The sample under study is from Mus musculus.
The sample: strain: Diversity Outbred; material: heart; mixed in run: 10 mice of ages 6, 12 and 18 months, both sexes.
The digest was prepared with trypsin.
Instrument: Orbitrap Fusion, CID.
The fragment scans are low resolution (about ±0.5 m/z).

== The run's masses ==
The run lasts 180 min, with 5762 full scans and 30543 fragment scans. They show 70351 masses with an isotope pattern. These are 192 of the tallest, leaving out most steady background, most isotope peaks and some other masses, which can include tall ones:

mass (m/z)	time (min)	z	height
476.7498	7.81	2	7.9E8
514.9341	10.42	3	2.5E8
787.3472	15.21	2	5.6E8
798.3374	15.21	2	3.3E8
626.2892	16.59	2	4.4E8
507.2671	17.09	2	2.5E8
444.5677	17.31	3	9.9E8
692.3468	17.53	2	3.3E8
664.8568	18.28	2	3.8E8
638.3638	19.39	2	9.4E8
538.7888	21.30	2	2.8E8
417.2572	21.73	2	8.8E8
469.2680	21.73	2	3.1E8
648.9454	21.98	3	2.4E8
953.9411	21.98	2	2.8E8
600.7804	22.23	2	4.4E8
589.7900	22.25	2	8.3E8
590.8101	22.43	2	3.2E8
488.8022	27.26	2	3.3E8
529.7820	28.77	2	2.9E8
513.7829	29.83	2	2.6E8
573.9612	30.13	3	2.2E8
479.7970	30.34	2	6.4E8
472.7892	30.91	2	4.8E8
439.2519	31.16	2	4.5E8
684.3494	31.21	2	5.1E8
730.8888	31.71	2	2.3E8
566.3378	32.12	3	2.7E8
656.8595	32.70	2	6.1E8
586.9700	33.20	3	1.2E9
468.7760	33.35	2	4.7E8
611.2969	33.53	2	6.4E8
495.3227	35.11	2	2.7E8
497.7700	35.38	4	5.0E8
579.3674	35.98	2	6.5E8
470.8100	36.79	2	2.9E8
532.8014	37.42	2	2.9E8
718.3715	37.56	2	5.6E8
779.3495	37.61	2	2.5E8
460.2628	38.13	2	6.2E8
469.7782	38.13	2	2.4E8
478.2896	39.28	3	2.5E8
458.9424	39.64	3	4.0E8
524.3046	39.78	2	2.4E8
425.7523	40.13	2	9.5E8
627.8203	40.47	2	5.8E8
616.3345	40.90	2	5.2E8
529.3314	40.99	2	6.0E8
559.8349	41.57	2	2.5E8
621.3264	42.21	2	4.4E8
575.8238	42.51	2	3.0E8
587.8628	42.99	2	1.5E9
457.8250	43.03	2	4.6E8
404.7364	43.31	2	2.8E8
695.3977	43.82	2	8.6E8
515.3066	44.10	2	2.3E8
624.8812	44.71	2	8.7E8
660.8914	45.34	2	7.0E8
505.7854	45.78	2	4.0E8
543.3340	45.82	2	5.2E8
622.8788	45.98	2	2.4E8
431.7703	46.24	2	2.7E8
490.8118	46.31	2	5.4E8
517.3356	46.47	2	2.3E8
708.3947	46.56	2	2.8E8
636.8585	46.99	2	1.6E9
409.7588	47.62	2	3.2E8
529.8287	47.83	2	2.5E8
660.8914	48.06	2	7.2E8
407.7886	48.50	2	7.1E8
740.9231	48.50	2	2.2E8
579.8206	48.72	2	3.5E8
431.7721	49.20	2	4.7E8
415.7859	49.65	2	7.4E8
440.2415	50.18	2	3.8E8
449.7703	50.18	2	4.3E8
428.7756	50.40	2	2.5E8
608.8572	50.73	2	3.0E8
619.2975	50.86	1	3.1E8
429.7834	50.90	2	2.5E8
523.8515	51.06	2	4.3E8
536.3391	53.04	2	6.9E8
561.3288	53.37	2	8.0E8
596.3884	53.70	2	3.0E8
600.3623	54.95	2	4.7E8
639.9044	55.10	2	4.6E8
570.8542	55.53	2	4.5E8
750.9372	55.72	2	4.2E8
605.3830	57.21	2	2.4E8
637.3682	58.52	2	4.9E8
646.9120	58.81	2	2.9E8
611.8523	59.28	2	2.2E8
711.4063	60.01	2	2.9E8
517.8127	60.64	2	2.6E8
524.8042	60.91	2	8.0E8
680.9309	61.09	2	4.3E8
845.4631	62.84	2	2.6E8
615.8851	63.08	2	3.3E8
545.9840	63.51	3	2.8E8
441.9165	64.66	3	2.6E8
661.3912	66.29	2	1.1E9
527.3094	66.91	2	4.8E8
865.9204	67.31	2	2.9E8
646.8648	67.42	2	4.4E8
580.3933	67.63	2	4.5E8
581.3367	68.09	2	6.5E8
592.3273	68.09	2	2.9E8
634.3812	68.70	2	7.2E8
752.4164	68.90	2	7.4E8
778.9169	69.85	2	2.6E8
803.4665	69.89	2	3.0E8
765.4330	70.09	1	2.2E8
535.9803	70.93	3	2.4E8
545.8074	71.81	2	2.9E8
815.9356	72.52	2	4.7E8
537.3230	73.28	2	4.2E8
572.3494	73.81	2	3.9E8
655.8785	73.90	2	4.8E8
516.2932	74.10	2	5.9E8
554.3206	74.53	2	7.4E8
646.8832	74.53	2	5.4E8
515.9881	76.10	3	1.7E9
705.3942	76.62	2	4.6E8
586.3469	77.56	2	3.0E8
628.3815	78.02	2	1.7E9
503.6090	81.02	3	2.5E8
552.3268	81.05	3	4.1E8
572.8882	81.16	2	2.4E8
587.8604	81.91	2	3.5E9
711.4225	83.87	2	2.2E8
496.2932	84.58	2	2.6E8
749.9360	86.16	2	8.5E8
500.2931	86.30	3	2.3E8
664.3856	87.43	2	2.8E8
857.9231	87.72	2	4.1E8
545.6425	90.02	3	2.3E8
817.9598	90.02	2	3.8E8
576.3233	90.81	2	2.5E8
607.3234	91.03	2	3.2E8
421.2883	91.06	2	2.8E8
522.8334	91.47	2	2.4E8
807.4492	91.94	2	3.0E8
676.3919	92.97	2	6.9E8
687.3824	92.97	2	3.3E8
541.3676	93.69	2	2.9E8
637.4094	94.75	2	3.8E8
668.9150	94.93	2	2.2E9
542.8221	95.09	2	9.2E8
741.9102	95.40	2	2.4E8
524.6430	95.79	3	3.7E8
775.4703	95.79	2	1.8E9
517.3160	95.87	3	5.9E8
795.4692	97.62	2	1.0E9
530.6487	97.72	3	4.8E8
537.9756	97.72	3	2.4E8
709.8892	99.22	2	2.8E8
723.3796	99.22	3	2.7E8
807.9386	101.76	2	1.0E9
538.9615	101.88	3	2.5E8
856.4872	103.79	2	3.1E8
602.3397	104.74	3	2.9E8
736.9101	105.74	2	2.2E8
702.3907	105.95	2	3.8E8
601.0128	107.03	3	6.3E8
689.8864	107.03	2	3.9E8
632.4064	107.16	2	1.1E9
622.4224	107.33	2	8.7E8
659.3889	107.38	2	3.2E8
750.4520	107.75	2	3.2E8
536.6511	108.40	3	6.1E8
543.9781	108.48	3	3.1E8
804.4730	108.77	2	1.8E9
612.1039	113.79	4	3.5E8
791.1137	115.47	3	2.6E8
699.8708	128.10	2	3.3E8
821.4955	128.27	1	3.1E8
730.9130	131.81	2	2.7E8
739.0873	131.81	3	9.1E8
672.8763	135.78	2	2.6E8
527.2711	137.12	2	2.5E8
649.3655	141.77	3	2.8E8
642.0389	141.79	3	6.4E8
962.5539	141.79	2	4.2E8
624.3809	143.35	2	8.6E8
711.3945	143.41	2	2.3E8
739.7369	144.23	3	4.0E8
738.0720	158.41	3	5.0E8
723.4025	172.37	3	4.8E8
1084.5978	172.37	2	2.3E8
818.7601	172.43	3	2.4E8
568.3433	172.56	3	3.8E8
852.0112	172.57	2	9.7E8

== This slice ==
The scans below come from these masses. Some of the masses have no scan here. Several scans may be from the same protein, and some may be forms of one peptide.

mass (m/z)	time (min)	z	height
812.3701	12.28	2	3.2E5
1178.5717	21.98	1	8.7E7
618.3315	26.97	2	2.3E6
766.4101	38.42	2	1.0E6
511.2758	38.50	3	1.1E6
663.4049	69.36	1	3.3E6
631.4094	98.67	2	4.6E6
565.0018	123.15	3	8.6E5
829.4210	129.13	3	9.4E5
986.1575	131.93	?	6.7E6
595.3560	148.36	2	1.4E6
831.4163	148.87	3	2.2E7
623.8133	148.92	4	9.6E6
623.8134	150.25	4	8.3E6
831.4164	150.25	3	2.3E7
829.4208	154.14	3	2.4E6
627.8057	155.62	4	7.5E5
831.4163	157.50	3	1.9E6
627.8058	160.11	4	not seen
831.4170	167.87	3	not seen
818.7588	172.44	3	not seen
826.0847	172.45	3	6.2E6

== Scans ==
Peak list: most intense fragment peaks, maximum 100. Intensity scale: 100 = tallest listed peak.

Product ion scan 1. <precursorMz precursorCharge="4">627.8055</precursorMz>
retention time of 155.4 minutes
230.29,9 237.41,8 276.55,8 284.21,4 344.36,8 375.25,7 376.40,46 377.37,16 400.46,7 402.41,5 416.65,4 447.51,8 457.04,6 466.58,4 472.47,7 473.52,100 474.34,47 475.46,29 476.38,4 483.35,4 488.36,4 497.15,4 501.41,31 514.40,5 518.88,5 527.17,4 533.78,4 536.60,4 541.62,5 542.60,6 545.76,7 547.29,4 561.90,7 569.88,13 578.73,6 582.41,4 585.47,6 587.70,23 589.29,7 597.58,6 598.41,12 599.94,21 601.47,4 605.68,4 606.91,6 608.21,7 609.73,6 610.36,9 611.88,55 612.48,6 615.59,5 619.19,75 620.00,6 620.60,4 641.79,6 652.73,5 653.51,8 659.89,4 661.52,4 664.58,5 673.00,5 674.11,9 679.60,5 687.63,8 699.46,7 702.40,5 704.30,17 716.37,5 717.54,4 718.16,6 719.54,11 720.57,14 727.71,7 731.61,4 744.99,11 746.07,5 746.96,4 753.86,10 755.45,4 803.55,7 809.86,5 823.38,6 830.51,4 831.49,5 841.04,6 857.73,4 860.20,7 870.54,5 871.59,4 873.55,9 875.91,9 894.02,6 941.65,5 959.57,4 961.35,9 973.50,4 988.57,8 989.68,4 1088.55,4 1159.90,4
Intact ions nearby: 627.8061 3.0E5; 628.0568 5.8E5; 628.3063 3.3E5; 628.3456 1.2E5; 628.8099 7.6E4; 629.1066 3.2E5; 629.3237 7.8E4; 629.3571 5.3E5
Peaks accounted for:
* 376.40 = y(1) +K(tmt)
* 473.52 = y(2) +P
* 587.70 = y(3) +N
* 400.46 = b(2) +(tmt)-GI
* 501.41 = b(3) +T
* 687.63 = b(4) +W
* 344.36 = b(4)²⁺
* 873.55 = b(6) +GE
* 988.57 = b(7) +D
* 961.35 = b(14)²⁺
* 377.37 = y(1) M+1
* 989.68 = b(7) M+1
Possible peptides:
  (tmt)-GITWGEDTLM(ox)EYLENPK(tmt), carrying a calcium ion in place of two protons (+37.947 Da) at an undetermined site, probability 0.90
From: Cytochrome c, somatic (Cycs, P62897)

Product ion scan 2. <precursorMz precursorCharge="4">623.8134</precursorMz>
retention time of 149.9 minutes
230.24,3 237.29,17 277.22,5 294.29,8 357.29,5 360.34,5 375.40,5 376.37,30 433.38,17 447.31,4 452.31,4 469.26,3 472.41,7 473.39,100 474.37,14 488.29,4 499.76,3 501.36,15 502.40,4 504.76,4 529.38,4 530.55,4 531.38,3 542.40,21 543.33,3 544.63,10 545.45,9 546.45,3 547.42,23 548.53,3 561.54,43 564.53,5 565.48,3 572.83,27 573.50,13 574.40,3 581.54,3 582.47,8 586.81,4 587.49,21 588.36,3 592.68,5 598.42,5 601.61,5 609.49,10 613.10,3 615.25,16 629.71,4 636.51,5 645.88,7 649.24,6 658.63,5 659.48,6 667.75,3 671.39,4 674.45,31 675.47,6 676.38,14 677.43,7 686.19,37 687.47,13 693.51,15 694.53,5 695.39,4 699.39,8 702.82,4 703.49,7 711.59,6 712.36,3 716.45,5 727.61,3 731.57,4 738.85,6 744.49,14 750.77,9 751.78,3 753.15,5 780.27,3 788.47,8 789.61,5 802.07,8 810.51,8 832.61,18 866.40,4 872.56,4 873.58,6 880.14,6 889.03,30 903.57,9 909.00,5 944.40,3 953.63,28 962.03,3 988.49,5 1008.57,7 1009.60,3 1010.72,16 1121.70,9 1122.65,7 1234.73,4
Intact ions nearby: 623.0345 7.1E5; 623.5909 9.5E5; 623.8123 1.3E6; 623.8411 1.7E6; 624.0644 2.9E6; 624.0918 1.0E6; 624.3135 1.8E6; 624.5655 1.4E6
Against scan 1, this peptide measures about 15.97 Da lighter. Recurring here: scan 1's b(3), b(4), b(6), b(7), y(1), y(2) and y(3). Shifted by that mass, divided by the ion's charge: scan 1's b(14)²⁺ to 953.63.
Peaks accounted for:
* 376.37 = y(1) +K(tmt)
* 473.39 = y(2) +P
* 237.29 = y(2)²⁺
* 587.49 = y(3) +N
* 294.29 = y(3)²⁺
* 716.45 = y(4) +E
* 645.88 = y(8)²⁺
* 810.51 = y(11)²⁺ +DTL
* 903.57 = y(13)²⁺ +GE
* 501.36 = b(3) +(tmt)-GIT
* 687.47 = b(4) +W
* 744.49 = b(5) +G
* 873.58 = b(6) +E
* 988.49 = b(7) +D
* 750.77 = b(11)²⁺
* 832.61 = b(12)²⁺ +Y
* 889.03 = b(13)²⁺ +L
* 953.63 = b(14)²⁺ +E
* 1010.72 = b(15)²⁺ +N
* 693.51 = y(9)-H2O²⁺
* 474.37 = y(2) M+1
* 502.40 = b(3) M+1
* 588.36 = y(3) M+1
Possible peptides:
  (tmt)-GITWGEDTLM(ox)EYLENPK(tmt) and a sodium ion in place of a proton (+21.982 Da), position not fixed by the fragments, probability 0.90
From: Cytochrome c, somatic (Cycs, P62897)

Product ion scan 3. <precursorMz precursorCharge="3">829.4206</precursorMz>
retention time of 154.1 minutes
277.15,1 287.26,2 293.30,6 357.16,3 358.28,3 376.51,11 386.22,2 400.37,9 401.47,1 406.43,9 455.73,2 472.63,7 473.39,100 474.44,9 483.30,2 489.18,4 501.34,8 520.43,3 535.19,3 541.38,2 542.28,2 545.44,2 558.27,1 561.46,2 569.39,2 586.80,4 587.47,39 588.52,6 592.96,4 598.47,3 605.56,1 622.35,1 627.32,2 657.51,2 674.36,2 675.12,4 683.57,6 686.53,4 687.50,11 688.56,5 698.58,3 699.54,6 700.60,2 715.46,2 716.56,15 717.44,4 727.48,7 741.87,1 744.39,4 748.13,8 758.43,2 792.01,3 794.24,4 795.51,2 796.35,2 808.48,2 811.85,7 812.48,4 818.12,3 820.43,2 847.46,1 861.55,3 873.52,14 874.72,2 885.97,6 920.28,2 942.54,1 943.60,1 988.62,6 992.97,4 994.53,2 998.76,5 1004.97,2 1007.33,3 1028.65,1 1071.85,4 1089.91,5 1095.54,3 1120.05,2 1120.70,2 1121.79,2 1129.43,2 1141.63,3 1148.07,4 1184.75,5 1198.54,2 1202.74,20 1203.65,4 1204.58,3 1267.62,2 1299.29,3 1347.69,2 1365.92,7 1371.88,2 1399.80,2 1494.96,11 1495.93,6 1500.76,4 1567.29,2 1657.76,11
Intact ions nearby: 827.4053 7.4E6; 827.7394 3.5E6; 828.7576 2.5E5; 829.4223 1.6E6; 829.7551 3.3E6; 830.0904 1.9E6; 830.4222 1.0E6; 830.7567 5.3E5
Compared with scan 2, the neutral mass is about 5.98 Da lighter. Shared peaks include scan 2's b(3), b(4), b(5), b(6), b(7), y(1), y(2) and y(3). Moved by the same mass, divided by the ion's charge: that scan's b(11)²⁺ to 748.13.
Peaks accounted for:
* 376.51 = y(1) +K(tmt)
* 473.39 = y(2) +P
* 587.47 = y(3) +N
* 561.46 = y(7)²⁺
* 400.37 = b(2) +(tmt)-GI
* 501.34 = b(3) +T
* 687.50 = b(4) +W
* 744.39 = b(5) +G
* 873.52 = b(6) +E
* 988.62 = b(7) +D
* 1202.74 = b(9) +TL
* 683.57 = b(10)²⁺ +M(diox)
* 1494.96 = b(11) +E
* 748.13 = b(11)²⁺
* 1657.76 = b(12) +Y
* 698.58 = y(4)-H2O
* 406.43 = y(5)-H2O²⁺
* 1184.75 = b(9)-H2O
* 592.96 = b(9)-H2O²⁺
* 820.43 = b(12)-H2O²⁺
* 716.56 = y(4) or a(5)
* 401.47 = b(2) M+1
* 474.44 = y(2) M+1
* 588.52 = y(3) M+1
* 688.56 = b(4) M+1
* 874.72 = b(6) M+1
* 1203.65 = b(9) M+1
* 1495.93 = b(11) M+1
Possible peptides:
  (tmt)-GITWGEDTLM(diox)EYLENPK(tmt), probability 0.90
From: Cytochrome c, somatic (Cycs, P62897)

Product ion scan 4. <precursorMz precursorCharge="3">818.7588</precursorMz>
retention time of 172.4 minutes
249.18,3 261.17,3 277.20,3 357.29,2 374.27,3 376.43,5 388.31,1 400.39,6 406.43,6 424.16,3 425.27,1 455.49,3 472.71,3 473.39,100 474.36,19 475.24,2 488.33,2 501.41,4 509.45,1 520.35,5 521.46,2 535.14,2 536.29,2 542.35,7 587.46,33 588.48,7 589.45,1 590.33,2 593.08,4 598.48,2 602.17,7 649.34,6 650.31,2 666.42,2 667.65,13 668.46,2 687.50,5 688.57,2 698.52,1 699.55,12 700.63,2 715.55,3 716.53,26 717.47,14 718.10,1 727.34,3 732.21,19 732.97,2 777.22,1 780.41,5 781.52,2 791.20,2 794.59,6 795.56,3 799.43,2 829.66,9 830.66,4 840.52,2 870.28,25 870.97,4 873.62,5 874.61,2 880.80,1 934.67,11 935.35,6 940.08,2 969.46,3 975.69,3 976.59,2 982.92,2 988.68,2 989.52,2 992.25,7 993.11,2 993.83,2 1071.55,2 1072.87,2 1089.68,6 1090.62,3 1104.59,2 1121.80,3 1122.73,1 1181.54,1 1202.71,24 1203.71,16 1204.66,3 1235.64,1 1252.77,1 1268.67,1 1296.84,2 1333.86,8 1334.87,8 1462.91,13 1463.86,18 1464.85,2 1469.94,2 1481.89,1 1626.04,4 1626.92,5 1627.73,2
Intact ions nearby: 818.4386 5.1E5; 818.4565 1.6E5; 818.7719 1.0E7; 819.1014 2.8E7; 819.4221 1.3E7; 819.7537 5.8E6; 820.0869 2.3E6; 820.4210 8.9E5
Relative to scan 3, the neutral mass is about 31.99 Da lighter. Shared peaks include scan 3's b(3), b(4), b(6), b(7), b(9), y(1), y(2) and y(3). Moved by the same mass, divided by the ion's charge: scan 3's b(10)²⁺ to 667.65, b(11) to 1462.91, b(11)²⁺ to 732.21.
Peaks accounted for:
* 376.43 = y(1) +K(tmt)
* 473.39 = y(2) +P
* 587.46 = y(3) +N
* 716.53 = y(4) +E
* 829.66 = y(5) +L
* 1121.80 = y(7) +EY
* 1252.77 = y(8) +M
* 400.39 = b(2) +(tmt)-GI
* 501.41 = b(3) +T
* 687.50 = b(4) +W
* 873.62 = b(6) +GE
* 988.68 = b(7) +D
* 1089.68 = b(8) +T
* 1202.71 = b(9) +L
* 1333.86 = b(10) +M
* 667.65 = b(10)²⁺
* 1462.91 = b(11) +E
* 732.21 = b(11)²⁺
* 870.28 = b(13)²⁺ +YL
* 934.67 = b(14)²⁺ +E
* 455.49 = y(2)-H2O
* 699.55 = y(4)-NH3
* 975.69 = y(6)-NH3
* 593.08 = b(9)-H2O²⁺
* 474.36 = y(2) M+1
* 588.48 = y(3) M+1
* 688.57 = b(4) M+1
* 700.63 = y(4)-NH3 M+1
* 717.47 = y(4) M+1
* 830.66 = y(5) M+1
* 874.61 = b(6) M+1
* 989.52 = b(7) M+1
* 1090.62 = b(8) M+1
* 1122.73 = y(7) M+1
* 1203.71 = b(9) M+1
* 1334.87 = b(10) M+1
Possible peptides:
  (tmt)-GITWGEDTLMEYLENPK(tmt), probability 0.99
From: Cytochrome c, somatic (Cycs, P62897)

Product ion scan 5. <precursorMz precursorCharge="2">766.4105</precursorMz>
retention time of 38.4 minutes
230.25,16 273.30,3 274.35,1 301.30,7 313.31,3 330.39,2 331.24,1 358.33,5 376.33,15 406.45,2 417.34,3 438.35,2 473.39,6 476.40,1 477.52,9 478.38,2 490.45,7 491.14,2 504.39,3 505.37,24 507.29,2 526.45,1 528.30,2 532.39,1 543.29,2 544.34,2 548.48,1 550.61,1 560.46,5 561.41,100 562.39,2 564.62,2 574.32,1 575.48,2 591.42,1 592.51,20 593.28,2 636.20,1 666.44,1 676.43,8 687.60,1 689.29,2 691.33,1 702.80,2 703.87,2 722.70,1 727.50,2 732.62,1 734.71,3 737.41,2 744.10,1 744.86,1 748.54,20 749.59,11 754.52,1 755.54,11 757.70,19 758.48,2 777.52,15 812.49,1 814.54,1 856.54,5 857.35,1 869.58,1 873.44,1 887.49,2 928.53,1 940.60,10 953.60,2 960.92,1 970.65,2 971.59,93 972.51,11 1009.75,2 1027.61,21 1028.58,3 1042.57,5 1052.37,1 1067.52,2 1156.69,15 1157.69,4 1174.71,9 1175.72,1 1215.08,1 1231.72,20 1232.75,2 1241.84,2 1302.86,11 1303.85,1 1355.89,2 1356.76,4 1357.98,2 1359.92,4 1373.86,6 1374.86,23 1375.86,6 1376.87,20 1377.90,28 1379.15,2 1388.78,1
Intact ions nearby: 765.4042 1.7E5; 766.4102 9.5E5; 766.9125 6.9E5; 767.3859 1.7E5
Peaks accounted for:
* 376.33 = y(1) +K(tmt)
* 490.45 = y(2) +N
* 561.41 = y(3) +A
* 676.43 = y(4) +D
* 777.52 = y(5) +T
* 940.60 = y(6) +Y
* 1027.61 = y(7) +S
* 1174.71 = y(8) +F
* 1231.72 = y(9) +G
* 301.30 = b(1) +(tmt)-A
* 505.37 = b(3) +GF
* 592.51 = b(4) +S
* 755.54 = b(5) +Y
* 856.54 = b(6) +T
* 971.59 = b(7) +D
* 1042.57 = b(8) +A
* 1156.69 = b(9) +N
* 473.39 = y(2)-NH3
* 1009.75 = y(7)-H2O
* 953.60 = b(7)-H2O
* 273.30 = a(1)
* 330.39 = a(2)
* 477.52 = a(3)
* 727.50 = a(5)
* 757.70 = precursor-H2O²⁺
* 562.39 = y(3) M+1
* 857.35 = b(6) M+1
* 972.51 = b(7) M+1
* 1028.58 = y(7) M+1
* 1175.72 = y(8) M+1
* 1232.75 = y(9) M+1
Possible peptides:
  (tmt)-AGFSYTDANK(tmt), probability 0.99
From: Cytochrome c, somatic (Cycs, P62897)

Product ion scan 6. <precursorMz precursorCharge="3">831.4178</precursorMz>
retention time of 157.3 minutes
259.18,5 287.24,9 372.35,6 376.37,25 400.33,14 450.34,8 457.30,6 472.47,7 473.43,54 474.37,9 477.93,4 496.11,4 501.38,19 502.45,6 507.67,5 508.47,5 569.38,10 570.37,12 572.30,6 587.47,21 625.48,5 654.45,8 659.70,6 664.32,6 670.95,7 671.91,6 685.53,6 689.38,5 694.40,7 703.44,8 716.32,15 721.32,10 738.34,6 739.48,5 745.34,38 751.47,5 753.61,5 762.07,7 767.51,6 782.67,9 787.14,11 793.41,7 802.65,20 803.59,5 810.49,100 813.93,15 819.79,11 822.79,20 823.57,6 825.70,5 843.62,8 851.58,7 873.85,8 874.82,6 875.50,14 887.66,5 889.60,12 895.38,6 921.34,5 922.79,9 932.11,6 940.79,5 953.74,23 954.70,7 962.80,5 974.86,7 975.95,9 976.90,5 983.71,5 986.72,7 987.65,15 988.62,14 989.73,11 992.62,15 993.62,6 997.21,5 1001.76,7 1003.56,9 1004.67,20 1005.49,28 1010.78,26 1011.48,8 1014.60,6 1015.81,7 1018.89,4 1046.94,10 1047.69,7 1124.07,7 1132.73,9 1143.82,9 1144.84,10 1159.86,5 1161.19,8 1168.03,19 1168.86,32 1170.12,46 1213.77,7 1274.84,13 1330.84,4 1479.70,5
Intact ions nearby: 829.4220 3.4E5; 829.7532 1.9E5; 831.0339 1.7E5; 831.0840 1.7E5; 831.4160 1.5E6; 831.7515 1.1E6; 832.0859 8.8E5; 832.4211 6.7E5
The same neutral mass as scan 2, at another charge, but 7 min later. A modification may sit on another residue here, which would move the fragments between the two sites. Shared peaks include that scan's b(3), b(14)²⁺, b(15)²⁺, y(1), y(2) and y(3).
Peaks accounted for:
* 376.37 = y(1) +K(tmt)
* 473.43 = y(2) +P
* 587.47 = y(3) +N
* 851.58 = y(5) +LE(na)
* 1014.60 = y(6) +Y
* 1143.82 = y(7) +E
* 1274.84 = y(8) +M
* 694.40 = y(9)²⁺ +L
* 745.34 = y(10)²⁺ +T
* 802.65 = y(11)²⁺ +D
* 1046.94 = y(15)²⁺
* 287.24 = b(1) +(tmt)-G
* 400.33 = b(2) +I
* 501.38 = b(3) +T
* 703.44 = b(4) +W(ox)
* 889.60 = b(6) +GE
* 1004.67 = b(7) +D
* 953.74 = b(14)²⁺
* 1010.78 = b(15)²⁺ +N
* 569.38 = y(3)-H2O
* 570.37 = y(3)-NH3
* 372.35 = a(2)
* 474.37 = y(2) M+1
* 502.45 = b(3) M+1
Possible peptides:
  (tmt)-GITW(ox)GEDTLMEYLENPK(tmt) + a sodium ion in place of a proton (+21.982 Da) (site open), probability 0.55
  (tmt)-GITWGEDTLM(ox)EYLENPK(tmt) and a sodium ion in place of a proton (+21.982 Da), position not fixed by the fragments, probability 0.35
The site of the modification is ambiguous.
From: Cytochrome c, somatic (Cycs, P62897)

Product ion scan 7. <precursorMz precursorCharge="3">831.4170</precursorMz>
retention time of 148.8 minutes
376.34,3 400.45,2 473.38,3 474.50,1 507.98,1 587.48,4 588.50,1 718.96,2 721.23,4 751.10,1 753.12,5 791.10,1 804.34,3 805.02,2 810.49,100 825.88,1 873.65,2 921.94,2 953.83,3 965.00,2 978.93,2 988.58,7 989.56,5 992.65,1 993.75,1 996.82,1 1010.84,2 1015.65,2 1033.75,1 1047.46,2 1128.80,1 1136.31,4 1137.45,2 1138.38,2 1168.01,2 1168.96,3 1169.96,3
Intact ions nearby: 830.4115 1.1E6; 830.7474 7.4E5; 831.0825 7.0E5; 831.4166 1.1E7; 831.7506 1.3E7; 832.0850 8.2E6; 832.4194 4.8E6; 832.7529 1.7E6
Same neutral mass as scan 2, in a different charge state. A modification may sit on another residue here, which would move the fragments between the two sites. The peaks in common include scan 2's b(6), b(14)²⁺, y(1), y(3) and y(11)²⁺.
Peaks accounted for:
* 376.34 = y(1) +K(tmt)
* 587.48 = y(3) +NP
* 810.49 = y(11)²⁺
* 873.65 = b(6)
* 953.83 = b(14)²⁺
* 588.50 = y(3) M+1
Possible peptides:
  (tmt)-GITWGEDTLM(ox)EYLENPK(tmt) + a sodium ion in place of a proton (+21.982 Da) (site open), probability 0.90
From: Cytochrome c, somatic (Cycs, P62897)

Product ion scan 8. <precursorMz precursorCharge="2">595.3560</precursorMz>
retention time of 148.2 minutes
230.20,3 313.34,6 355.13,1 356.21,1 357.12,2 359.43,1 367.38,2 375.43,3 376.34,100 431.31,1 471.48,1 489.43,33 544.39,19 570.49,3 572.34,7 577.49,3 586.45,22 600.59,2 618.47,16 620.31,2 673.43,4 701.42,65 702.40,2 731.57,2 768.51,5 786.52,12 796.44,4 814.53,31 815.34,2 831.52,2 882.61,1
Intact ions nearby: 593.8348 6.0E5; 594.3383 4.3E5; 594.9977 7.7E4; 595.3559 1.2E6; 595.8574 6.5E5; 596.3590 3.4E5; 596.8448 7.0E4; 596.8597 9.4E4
Peaks accounted for:
* 376.34 = y(1) +K(tmt)
* 489.43 = y(2) +L
* 570.49 = b(5)-H2O
* 796.44 = b(7)-H2O
* 673.43 = a(6)
* 786.52 = a(7)
* 701.42 = b(6) or y(4)
* 814.53 = y(5) or b(7)
* 586.45 = precursor-H2O²⁺
Possible peptides:
  (ac)-M(ox)EGLVLLK(tmt), probability 0.85
From: Transmembrane protein 26 (Tmem26, Q3UP23)

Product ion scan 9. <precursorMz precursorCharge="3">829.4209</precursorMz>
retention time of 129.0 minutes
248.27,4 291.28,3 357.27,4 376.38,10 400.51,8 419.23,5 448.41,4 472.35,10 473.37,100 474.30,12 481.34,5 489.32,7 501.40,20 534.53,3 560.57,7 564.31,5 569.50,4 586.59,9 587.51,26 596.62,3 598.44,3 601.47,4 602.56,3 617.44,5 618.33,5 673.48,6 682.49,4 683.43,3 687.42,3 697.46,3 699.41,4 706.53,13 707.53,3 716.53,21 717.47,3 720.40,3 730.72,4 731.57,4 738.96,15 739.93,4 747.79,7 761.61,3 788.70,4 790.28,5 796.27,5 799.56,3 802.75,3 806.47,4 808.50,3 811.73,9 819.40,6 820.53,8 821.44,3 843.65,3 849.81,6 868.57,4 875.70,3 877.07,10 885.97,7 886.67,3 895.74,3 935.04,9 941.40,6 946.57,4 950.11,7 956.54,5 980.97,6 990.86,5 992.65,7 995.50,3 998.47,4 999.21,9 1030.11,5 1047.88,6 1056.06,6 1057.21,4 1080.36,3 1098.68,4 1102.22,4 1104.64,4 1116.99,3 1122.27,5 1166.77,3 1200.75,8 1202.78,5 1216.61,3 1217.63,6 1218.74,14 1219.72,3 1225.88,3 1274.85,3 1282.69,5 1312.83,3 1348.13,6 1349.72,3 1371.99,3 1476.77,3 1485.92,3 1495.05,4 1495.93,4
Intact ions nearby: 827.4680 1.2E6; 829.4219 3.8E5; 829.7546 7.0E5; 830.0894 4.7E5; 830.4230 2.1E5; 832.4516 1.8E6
Peaks accounted for:
* 376.38 = y(1) +K(tmt)
* 473.37 = y(2) +P
* 587.51 = y(3) +N
* 716.53 = y(4) +E
* 992.65 = y(6) +YL
* 400.51 = b(2) +(tmt)-GI
* 501.40 = b(3) +T
* 687.42 = b(4) +W
* 1202.78 = b(9)
* 885.97 = b(13)²⁺
* 1056.06 = b(16)²⁺ +ENP
* 569.50 = y(3)-H2O
* 811.73 = y(5)-H2O
* 1104.64 = y(7)-NH3
* 1476.77 = b(11)-H2O
* 738.96 = b(11)-H2O²⁺
* 877.07 = b(13)-H2O²⁺
* 474.30 = y(2) M+1
* 717.47 = y(4) M+1
Possible peptides:
  (tmt)-GITWGEDTLM(diox)EYLENPK(tmt), probability 0.45
  (tmt)-GITW(diox)GEDTLMEYLENPK(tmt), probability 0.35
The site of the modification is ambiguous.
From: Cytochrome c, somatic (Cycs, P62897), if the peptide is right

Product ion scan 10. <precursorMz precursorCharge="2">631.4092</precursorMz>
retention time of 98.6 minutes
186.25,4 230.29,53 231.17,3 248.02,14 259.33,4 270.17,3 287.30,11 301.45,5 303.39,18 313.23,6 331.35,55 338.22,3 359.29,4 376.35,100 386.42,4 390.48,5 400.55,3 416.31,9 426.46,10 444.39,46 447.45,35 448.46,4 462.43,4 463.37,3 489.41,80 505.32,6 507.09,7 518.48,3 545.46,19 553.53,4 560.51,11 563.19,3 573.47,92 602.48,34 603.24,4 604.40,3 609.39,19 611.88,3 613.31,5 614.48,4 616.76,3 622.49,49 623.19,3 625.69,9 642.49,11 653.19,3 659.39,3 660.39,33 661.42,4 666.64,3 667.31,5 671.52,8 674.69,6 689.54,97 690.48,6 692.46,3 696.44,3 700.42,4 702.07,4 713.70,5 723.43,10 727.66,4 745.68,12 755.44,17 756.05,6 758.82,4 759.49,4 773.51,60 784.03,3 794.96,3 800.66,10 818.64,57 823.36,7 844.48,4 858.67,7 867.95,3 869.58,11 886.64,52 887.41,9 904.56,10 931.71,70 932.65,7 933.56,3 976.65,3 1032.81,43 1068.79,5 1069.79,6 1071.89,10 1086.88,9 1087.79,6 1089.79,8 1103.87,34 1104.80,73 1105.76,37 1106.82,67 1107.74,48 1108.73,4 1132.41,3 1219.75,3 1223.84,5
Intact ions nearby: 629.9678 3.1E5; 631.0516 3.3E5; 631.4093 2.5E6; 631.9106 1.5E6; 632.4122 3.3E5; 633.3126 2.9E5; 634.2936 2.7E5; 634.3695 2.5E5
Peaks accounted for:
* 376.35 = y(1) +K(tmt)
* 489.41 = y(2) +L
* 602.48 = y(3) +L
* 689.54 = y(4) +S
* 818.64 = y(5) +E
* 931.71 = y(6) +L
* 331.35 = b(1) +(tmt)-T
* 444.39 = b(2) +L
* 573.47 = b(3) +E
* 660.39 = b(4) +S
* 773.51 = b(5) +L
* 886.64 = b(6) +L
* 359.29 = y(1)-NH3
* 671.52 = y(4)-H2O
* 800.66 = y(5)-H2O
* 426.46 = b(2)-H2O
* 642.49 = b(4)-H2O
* 755.44 = b(5)-H2O
* 303.39 = a(1)
* 416.31 = a(2)
* 545.46 = a(3)
* 858.67 = a(6)
* 622.49 = precursor-H2O²⁺
* 661.42 = b(4) M+1
* 690.48 = y(4) M+1
* 932.65 = y(6) M+1
Possible peptides:
  (tmt)-TLESLLK(tmt), probability 0.99
From: Sphingomyelin phosphodiesterase (Smpd1, Q04519)

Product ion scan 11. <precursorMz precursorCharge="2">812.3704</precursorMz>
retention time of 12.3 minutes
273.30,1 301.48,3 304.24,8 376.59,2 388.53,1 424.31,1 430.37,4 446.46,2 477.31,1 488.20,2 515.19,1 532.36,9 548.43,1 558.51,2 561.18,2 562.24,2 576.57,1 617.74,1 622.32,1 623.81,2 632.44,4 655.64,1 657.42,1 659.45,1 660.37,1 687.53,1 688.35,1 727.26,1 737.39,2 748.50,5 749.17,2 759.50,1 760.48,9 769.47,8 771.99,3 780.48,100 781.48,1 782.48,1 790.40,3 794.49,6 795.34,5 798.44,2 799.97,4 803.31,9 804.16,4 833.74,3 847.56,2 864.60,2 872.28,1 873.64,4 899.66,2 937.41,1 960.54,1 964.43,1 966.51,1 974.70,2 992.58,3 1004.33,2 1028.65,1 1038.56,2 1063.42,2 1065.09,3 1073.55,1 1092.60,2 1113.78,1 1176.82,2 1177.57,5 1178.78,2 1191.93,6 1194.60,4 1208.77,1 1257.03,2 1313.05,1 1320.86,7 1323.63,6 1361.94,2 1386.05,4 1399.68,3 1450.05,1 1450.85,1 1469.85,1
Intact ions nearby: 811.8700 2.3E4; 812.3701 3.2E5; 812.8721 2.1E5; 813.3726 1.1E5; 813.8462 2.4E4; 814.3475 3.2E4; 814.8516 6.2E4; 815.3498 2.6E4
Peaks accounted for:
* 304.24 = y(2) +ER
* 532.36 = y(4) +VE
* 1194.60 = y(9)
* 1323.63 = y(10) +E
* 301.48 = b(1) +(tmt)-A
* 430.37 = b(2) +E
* 1092.60 = b(7)
* 1320.86 = b(9) +VE
* 790.40 = y(6)-H2O
* 1177.57 = y(9)-NH3
* 798.44 = b(5)-H2O
* 803.31 = precursor-H2O²⁺
Possible peptides:
  (tmt)-AEQEEM(ox)EVEER, probability 0.99
From: Phosphatidylinositol 5-phosphate 4-kinase type-2 beta (Pip4k2b, Q80XI4)

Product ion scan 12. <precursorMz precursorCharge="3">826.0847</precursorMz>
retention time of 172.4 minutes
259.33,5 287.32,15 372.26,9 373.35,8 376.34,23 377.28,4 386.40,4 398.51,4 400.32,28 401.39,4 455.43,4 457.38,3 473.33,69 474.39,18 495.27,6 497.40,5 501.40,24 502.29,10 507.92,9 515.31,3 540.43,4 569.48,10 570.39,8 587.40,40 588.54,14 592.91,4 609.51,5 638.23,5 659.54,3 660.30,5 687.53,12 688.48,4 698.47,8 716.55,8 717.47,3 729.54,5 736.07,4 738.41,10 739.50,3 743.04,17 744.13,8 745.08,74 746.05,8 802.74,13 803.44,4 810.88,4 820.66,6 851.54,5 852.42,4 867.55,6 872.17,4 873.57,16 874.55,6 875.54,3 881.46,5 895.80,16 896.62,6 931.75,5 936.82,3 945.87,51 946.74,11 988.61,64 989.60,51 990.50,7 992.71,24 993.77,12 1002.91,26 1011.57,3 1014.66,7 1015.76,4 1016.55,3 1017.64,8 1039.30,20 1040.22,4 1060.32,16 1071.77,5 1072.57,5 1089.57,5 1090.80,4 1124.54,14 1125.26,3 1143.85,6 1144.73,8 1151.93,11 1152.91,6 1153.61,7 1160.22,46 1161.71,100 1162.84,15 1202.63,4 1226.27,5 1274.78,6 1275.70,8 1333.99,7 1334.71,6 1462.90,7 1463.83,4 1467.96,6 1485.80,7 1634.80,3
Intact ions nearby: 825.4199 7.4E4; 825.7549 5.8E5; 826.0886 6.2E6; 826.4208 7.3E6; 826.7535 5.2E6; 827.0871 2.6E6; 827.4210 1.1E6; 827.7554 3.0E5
Peaks accounted for: none made
Possible peptides: none found

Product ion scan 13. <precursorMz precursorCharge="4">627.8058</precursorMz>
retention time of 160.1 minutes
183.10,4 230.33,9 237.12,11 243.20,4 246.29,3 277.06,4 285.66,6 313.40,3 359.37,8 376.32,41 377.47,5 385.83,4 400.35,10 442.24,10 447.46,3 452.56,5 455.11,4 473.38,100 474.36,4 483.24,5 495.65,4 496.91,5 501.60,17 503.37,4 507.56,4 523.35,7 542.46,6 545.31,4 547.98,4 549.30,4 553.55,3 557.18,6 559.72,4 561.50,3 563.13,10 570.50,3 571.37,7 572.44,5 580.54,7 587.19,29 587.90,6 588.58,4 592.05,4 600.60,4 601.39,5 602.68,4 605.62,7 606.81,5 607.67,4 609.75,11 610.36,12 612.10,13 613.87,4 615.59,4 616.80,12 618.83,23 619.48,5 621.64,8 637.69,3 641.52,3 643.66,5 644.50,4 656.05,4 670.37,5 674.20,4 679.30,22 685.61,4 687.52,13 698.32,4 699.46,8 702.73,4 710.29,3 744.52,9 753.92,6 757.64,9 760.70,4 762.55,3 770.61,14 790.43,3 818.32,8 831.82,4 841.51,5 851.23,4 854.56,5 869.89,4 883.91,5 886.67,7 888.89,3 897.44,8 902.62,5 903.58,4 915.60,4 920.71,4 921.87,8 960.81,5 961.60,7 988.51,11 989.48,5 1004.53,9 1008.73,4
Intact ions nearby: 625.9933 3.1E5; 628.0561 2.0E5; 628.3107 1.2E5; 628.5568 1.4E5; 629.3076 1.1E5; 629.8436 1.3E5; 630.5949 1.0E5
Same precursor as scan 1, but 5 min later. The peaks in common include scan 1's b(2), b(4), b(7), y(1) and y(2).
Peaks accounted for:
* 376.32 = y(1) +K(tmt)
* 473.38 = y(2) +P
* 818.32 = y(11)²⁺
* 1004.53 = y(14)²⁺ +WGE
* 400.35 = b(2) +(tmt)-GI
* 687.52 = b(4) +TW
* 744.52 = b(5) +G
* 988.51 = b(7) +ED
* 359.37 = y(1)-NH3
* 377.47 = y(1) M+1
* 474.36 = y(2) M+1
* 989.48 = b(7) M+1
Possible peptides:
  (tmt)-GITWGEDTLM(ox)EYLENPK(tmt), carrying a calcium ion in place of two protons (+37.947 Da) at an undetermined site, probability 0.90
From: Cytochrome c, somatic (Cycs, P62897)

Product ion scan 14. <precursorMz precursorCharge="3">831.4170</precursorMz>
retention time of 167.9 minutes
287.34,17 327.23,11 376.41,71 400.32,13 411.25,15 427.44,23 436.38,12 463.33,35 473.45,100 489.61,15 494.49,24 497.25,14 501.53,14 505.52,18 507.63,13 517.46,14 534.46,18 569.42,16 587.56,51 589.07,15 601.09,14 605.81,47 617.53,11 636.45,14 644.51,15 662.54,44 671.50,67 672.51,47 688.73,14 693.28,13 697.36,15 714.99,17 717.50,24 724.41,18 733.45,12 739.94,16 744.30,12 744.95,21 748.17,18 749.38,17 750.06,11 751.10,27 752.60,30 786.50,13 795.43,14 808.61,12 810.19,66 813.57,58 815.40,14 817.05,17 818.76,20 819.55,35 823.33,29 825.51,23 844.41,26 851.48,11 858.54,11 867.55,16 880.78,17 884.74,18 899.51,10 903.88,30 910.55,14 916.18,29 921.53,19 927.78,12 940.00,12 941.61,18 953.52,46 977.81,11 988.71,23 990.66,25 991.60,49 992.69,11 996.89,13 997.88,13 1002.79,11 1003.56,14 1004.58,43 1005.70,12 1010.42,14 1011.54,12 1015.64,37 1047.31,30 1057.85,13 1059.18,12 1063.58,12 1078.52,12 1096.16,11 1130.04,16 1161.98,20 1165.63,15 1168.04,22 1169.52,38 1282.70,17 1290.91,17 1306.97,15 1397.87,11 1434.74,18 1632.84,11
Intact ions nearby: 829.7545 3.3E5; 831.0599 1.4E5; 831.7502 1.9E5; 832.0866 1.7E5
The same precursor as scan 7, but 19 min later. A modification may sit on another residue here, which would move the fragments between the two sites. Recurring here: scan 7's b(14)²⁺, y(1), y(3) and y(11)²⁺.
Peaks accounted for:
* 376.41 = y(1) +K(tmt)
* 473.45 = y(2) +P
* 587.56 = y(3) +N
* 851.48 = y(5) +LE(na)
* 1290.91 = y(8) +M(ox)EY
* 810.19 = y(11)²⁺ +DTL
* 903.88 = y(13)²⁺ +GE
* 996.89 = y(14)²⁺ +W
* 1047.31 = y(15)²⁺ +T
* 287.34 = b(1) +(tmt)-G
* 400.32 = b(2) +I
* 501.53 = b(3) +T
* 988.71 = b(7)
* 739.94 = b(11)²⁺
* 953.52 = b(14)²⁺ +YLE(na)
* 1059.18 = b(16)²⁺ +NP
* 569.42 = y(3)-H2O
Possible peptides:
  (tmt)-GITWGEDTLM(ox)EYLENPK(tmt) + a sodium ion in place of a proton (+21.982 Da) (site open), probability 0.90
From: Cytochrome c, somatic (Cycs, P62897)

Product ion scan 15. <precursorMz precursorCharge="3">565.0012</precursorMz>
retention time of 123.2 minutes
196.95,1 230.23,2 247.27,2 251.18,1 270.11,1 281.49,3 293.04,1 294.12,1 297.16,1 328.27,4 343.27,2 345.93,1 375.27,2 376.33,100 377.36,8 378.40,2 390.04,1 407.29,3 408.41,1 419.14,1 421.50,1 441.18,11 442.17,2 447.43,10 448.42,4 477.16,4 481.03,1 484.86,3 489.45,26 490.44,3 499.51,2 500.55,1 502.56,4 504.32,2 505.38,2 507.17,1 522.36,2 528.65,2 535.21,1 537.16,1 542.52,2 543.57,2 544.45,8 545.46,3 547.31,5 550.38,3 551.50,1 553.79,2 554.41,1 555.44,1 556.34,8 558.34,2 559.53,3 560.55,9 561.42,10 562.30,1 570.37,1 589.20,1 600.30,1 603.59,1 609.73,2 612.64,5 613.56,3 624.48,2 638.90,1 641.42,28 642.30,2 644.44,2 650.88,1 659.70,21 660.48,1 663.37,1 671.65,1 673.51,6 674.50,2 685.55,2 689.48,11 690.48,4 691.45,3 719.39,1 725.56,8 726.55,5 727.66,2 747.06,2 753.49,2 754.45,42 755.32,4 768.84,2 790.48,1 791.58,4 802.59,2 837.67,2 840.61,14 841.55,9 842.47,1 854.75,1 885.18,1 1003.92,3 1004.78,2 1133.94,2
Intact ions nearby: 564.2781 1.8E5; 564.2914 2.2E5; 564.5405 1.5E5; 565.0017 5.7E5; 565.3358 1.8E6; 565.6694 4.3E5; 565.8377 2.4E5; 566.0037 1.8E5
Peaks accounted for:
* 376.33 = y(1) +K(tmt)
* 447.43 = y(2) +A
* 561.42 = y(3) +N
* 484.86 = y(6)²⁺ +DYE
* 725.56 = b(5)
* 840.61 = b(6) +D
* 502.56 = b(7)²⁺ +Y
* 659.70 = b(10)²⁺ +ENA
* 544.45 = y(3)-NH3
* 673.51 = y(4)-NH3
* 377.36 = y(1) M+1
* 545.46 = y(3)-NH3 M+1
* 562.30 = y(3) M+1
* 674.50 = y(4)-NH3 M+1
* 841.55 = b(6) M+1
Possible peptides:
  (tmt)-IGVLLDYENAK(tmt), probability 0.99
From: Fibronectin type III and SPRY domain-containing protein 2 (Fsd2, Q8BZ52)

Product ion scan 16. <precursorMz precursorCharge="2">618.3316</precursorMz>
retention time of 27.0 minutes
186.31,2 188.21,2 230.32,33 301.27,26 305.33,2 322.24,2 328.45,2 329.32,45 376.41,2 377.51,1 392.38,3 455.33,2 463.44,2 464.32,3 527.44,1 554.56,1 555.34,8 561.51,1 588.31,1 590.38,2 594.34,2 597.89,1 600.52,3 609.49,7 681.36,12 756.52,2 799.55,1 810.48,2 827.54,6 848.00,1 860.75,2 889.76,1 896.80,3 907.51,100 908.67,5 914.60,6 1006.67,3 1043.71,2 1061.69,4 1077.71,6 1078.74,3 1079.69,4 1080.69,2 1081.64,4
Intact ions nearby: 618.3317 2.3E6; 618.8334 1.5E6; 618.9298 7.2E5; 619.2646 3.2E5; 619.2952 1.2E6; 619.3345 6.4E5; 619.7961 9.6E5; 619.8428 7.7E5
Peaks accounted for:
* 322.24 = y(2) +FR
* 681.36 = y(6)
* 907.51 = y(8) +PE
* 329.32 = b(1) +(tmt)-V
* 555.34 = b(3) +PE
* 756.52 = b(5) +SN
* 827.54 = b(6) +A
* 914.60 = b(7) +S
* 1061.69 = b(8) +F
* 305.33 = y(2)-NH3
* 392.38 = y(3)-NH3
* 301.27 = a(1)
* 609.49 = precursor-H2O²⁺
* 908.67 = y(8) M+1
Possible peptides:
  (tmt)-VPESNASFR, probability 0.99
From: A-kinase anchor protein 6 (Akap6, Q2VEB4)

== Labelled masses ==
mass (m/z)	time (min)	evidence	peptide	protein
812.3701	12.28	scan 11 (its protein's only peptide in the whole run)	(tmt)-AEQEEM(ox)EVEER	Pip4k2b (rests on one peptide)
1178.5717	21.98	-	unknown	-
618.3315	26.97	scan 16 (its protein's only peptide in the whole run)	(tmt)-VPESNASFR	Akap6 (rests on one peptide)
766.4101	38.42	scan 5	(tmt)-AGFSYTDANK(tmt)	Cycs
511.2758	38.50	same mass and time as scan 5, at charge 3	(tmt)-AGFSYTDANK(tmt)	Cycs
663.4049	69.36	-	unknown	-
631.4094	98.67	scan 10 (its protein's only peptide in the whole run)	(tmt)-TLESLLK(tmt)	Smpd1 (rests on one peptide)
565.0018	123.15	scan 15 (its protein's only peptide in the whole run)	(tmt)-IGVLLDYENAK(tmt)	Fsd2 (rests on one peptide)
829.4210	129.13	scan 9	(tmt)-GITWGEDTLM(diox)EYLENPK(tmt) (only a guess)	Cycs, if the peptide is right
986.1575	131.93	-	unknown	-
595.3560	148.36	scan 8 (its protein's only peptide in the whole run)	(ac)-M(ox)EGLVLLK(tmt)	Tmem26 (rests on one peptide)
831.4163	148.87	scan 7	(tmt)-GITWGEDTLM(ox)EYLENPK(tmt), carrying a sodium ion in place of a proton (+21.982 Da) at an undetermined site	Cycs
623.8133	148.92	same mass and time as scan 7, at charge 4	(tmt)-GITWGEDTLM(ox)EYLENPK(tmt), carrying a sodium ion in place of a proton (+21.982 Da) at an undetermined site	Cycs
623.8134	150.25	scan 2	(tmt)-GITWGEDTLM(ox)EYLENPK(tmt) plus a sodium ion in place of a proton (+21.982 Da), site not determined	Cycs
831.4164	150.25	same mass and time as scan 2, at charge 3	(tmt)-GITWGEDTLM(ox)EYLENPK(tmt), carrying a sodium ion in place of a proton (+21.982 Da) at an undetermined site	Cycs
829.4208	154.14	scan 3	(tmt)-GITWGEDTLM(diox)EYLENPK(tmt)	Cycs
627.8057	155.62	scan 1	(tmt)-GITWGEDTLM(ox)EYLENPK(tmt) plus a calcium ion in place of two protons (+37.947 Da), site not determined	Cycs
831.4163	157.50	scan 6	(tmt)-GITW(ox)GEDTLMEYLENPK(tmt) plus a sodium ion in place of a proton (+21.982 Da), site not determined (site uncertain)	Cycs
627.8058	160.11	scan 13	(tmt)-GITWGEDTLM(ox)EYLENPK(tmt), carrying a calcium ion in place of two protons (+37.947 Da) at an undetermined site	Cycs
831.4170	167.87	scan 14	(tmt)-GITWGEDTLM(ox)EYLENPK(tmt), carrying a sodium ion in place of a proton (+21.982 Da) at an undetermined site	Cycs
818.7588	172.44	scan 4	(tmt)-GITWGEDTLMEYLENPK(tmt)	Cycs
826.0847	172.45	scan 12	unknown	-

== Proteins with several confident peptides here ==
- Scans 1, 2, 3, 4, 5, 6, 7, 13 and 14: 2 peptides of Cytochrome c, somatic (Cycs, P62897). These scans cover residues 45-54 and 57-73 of its 105 residues. Scan 9 may belong here too.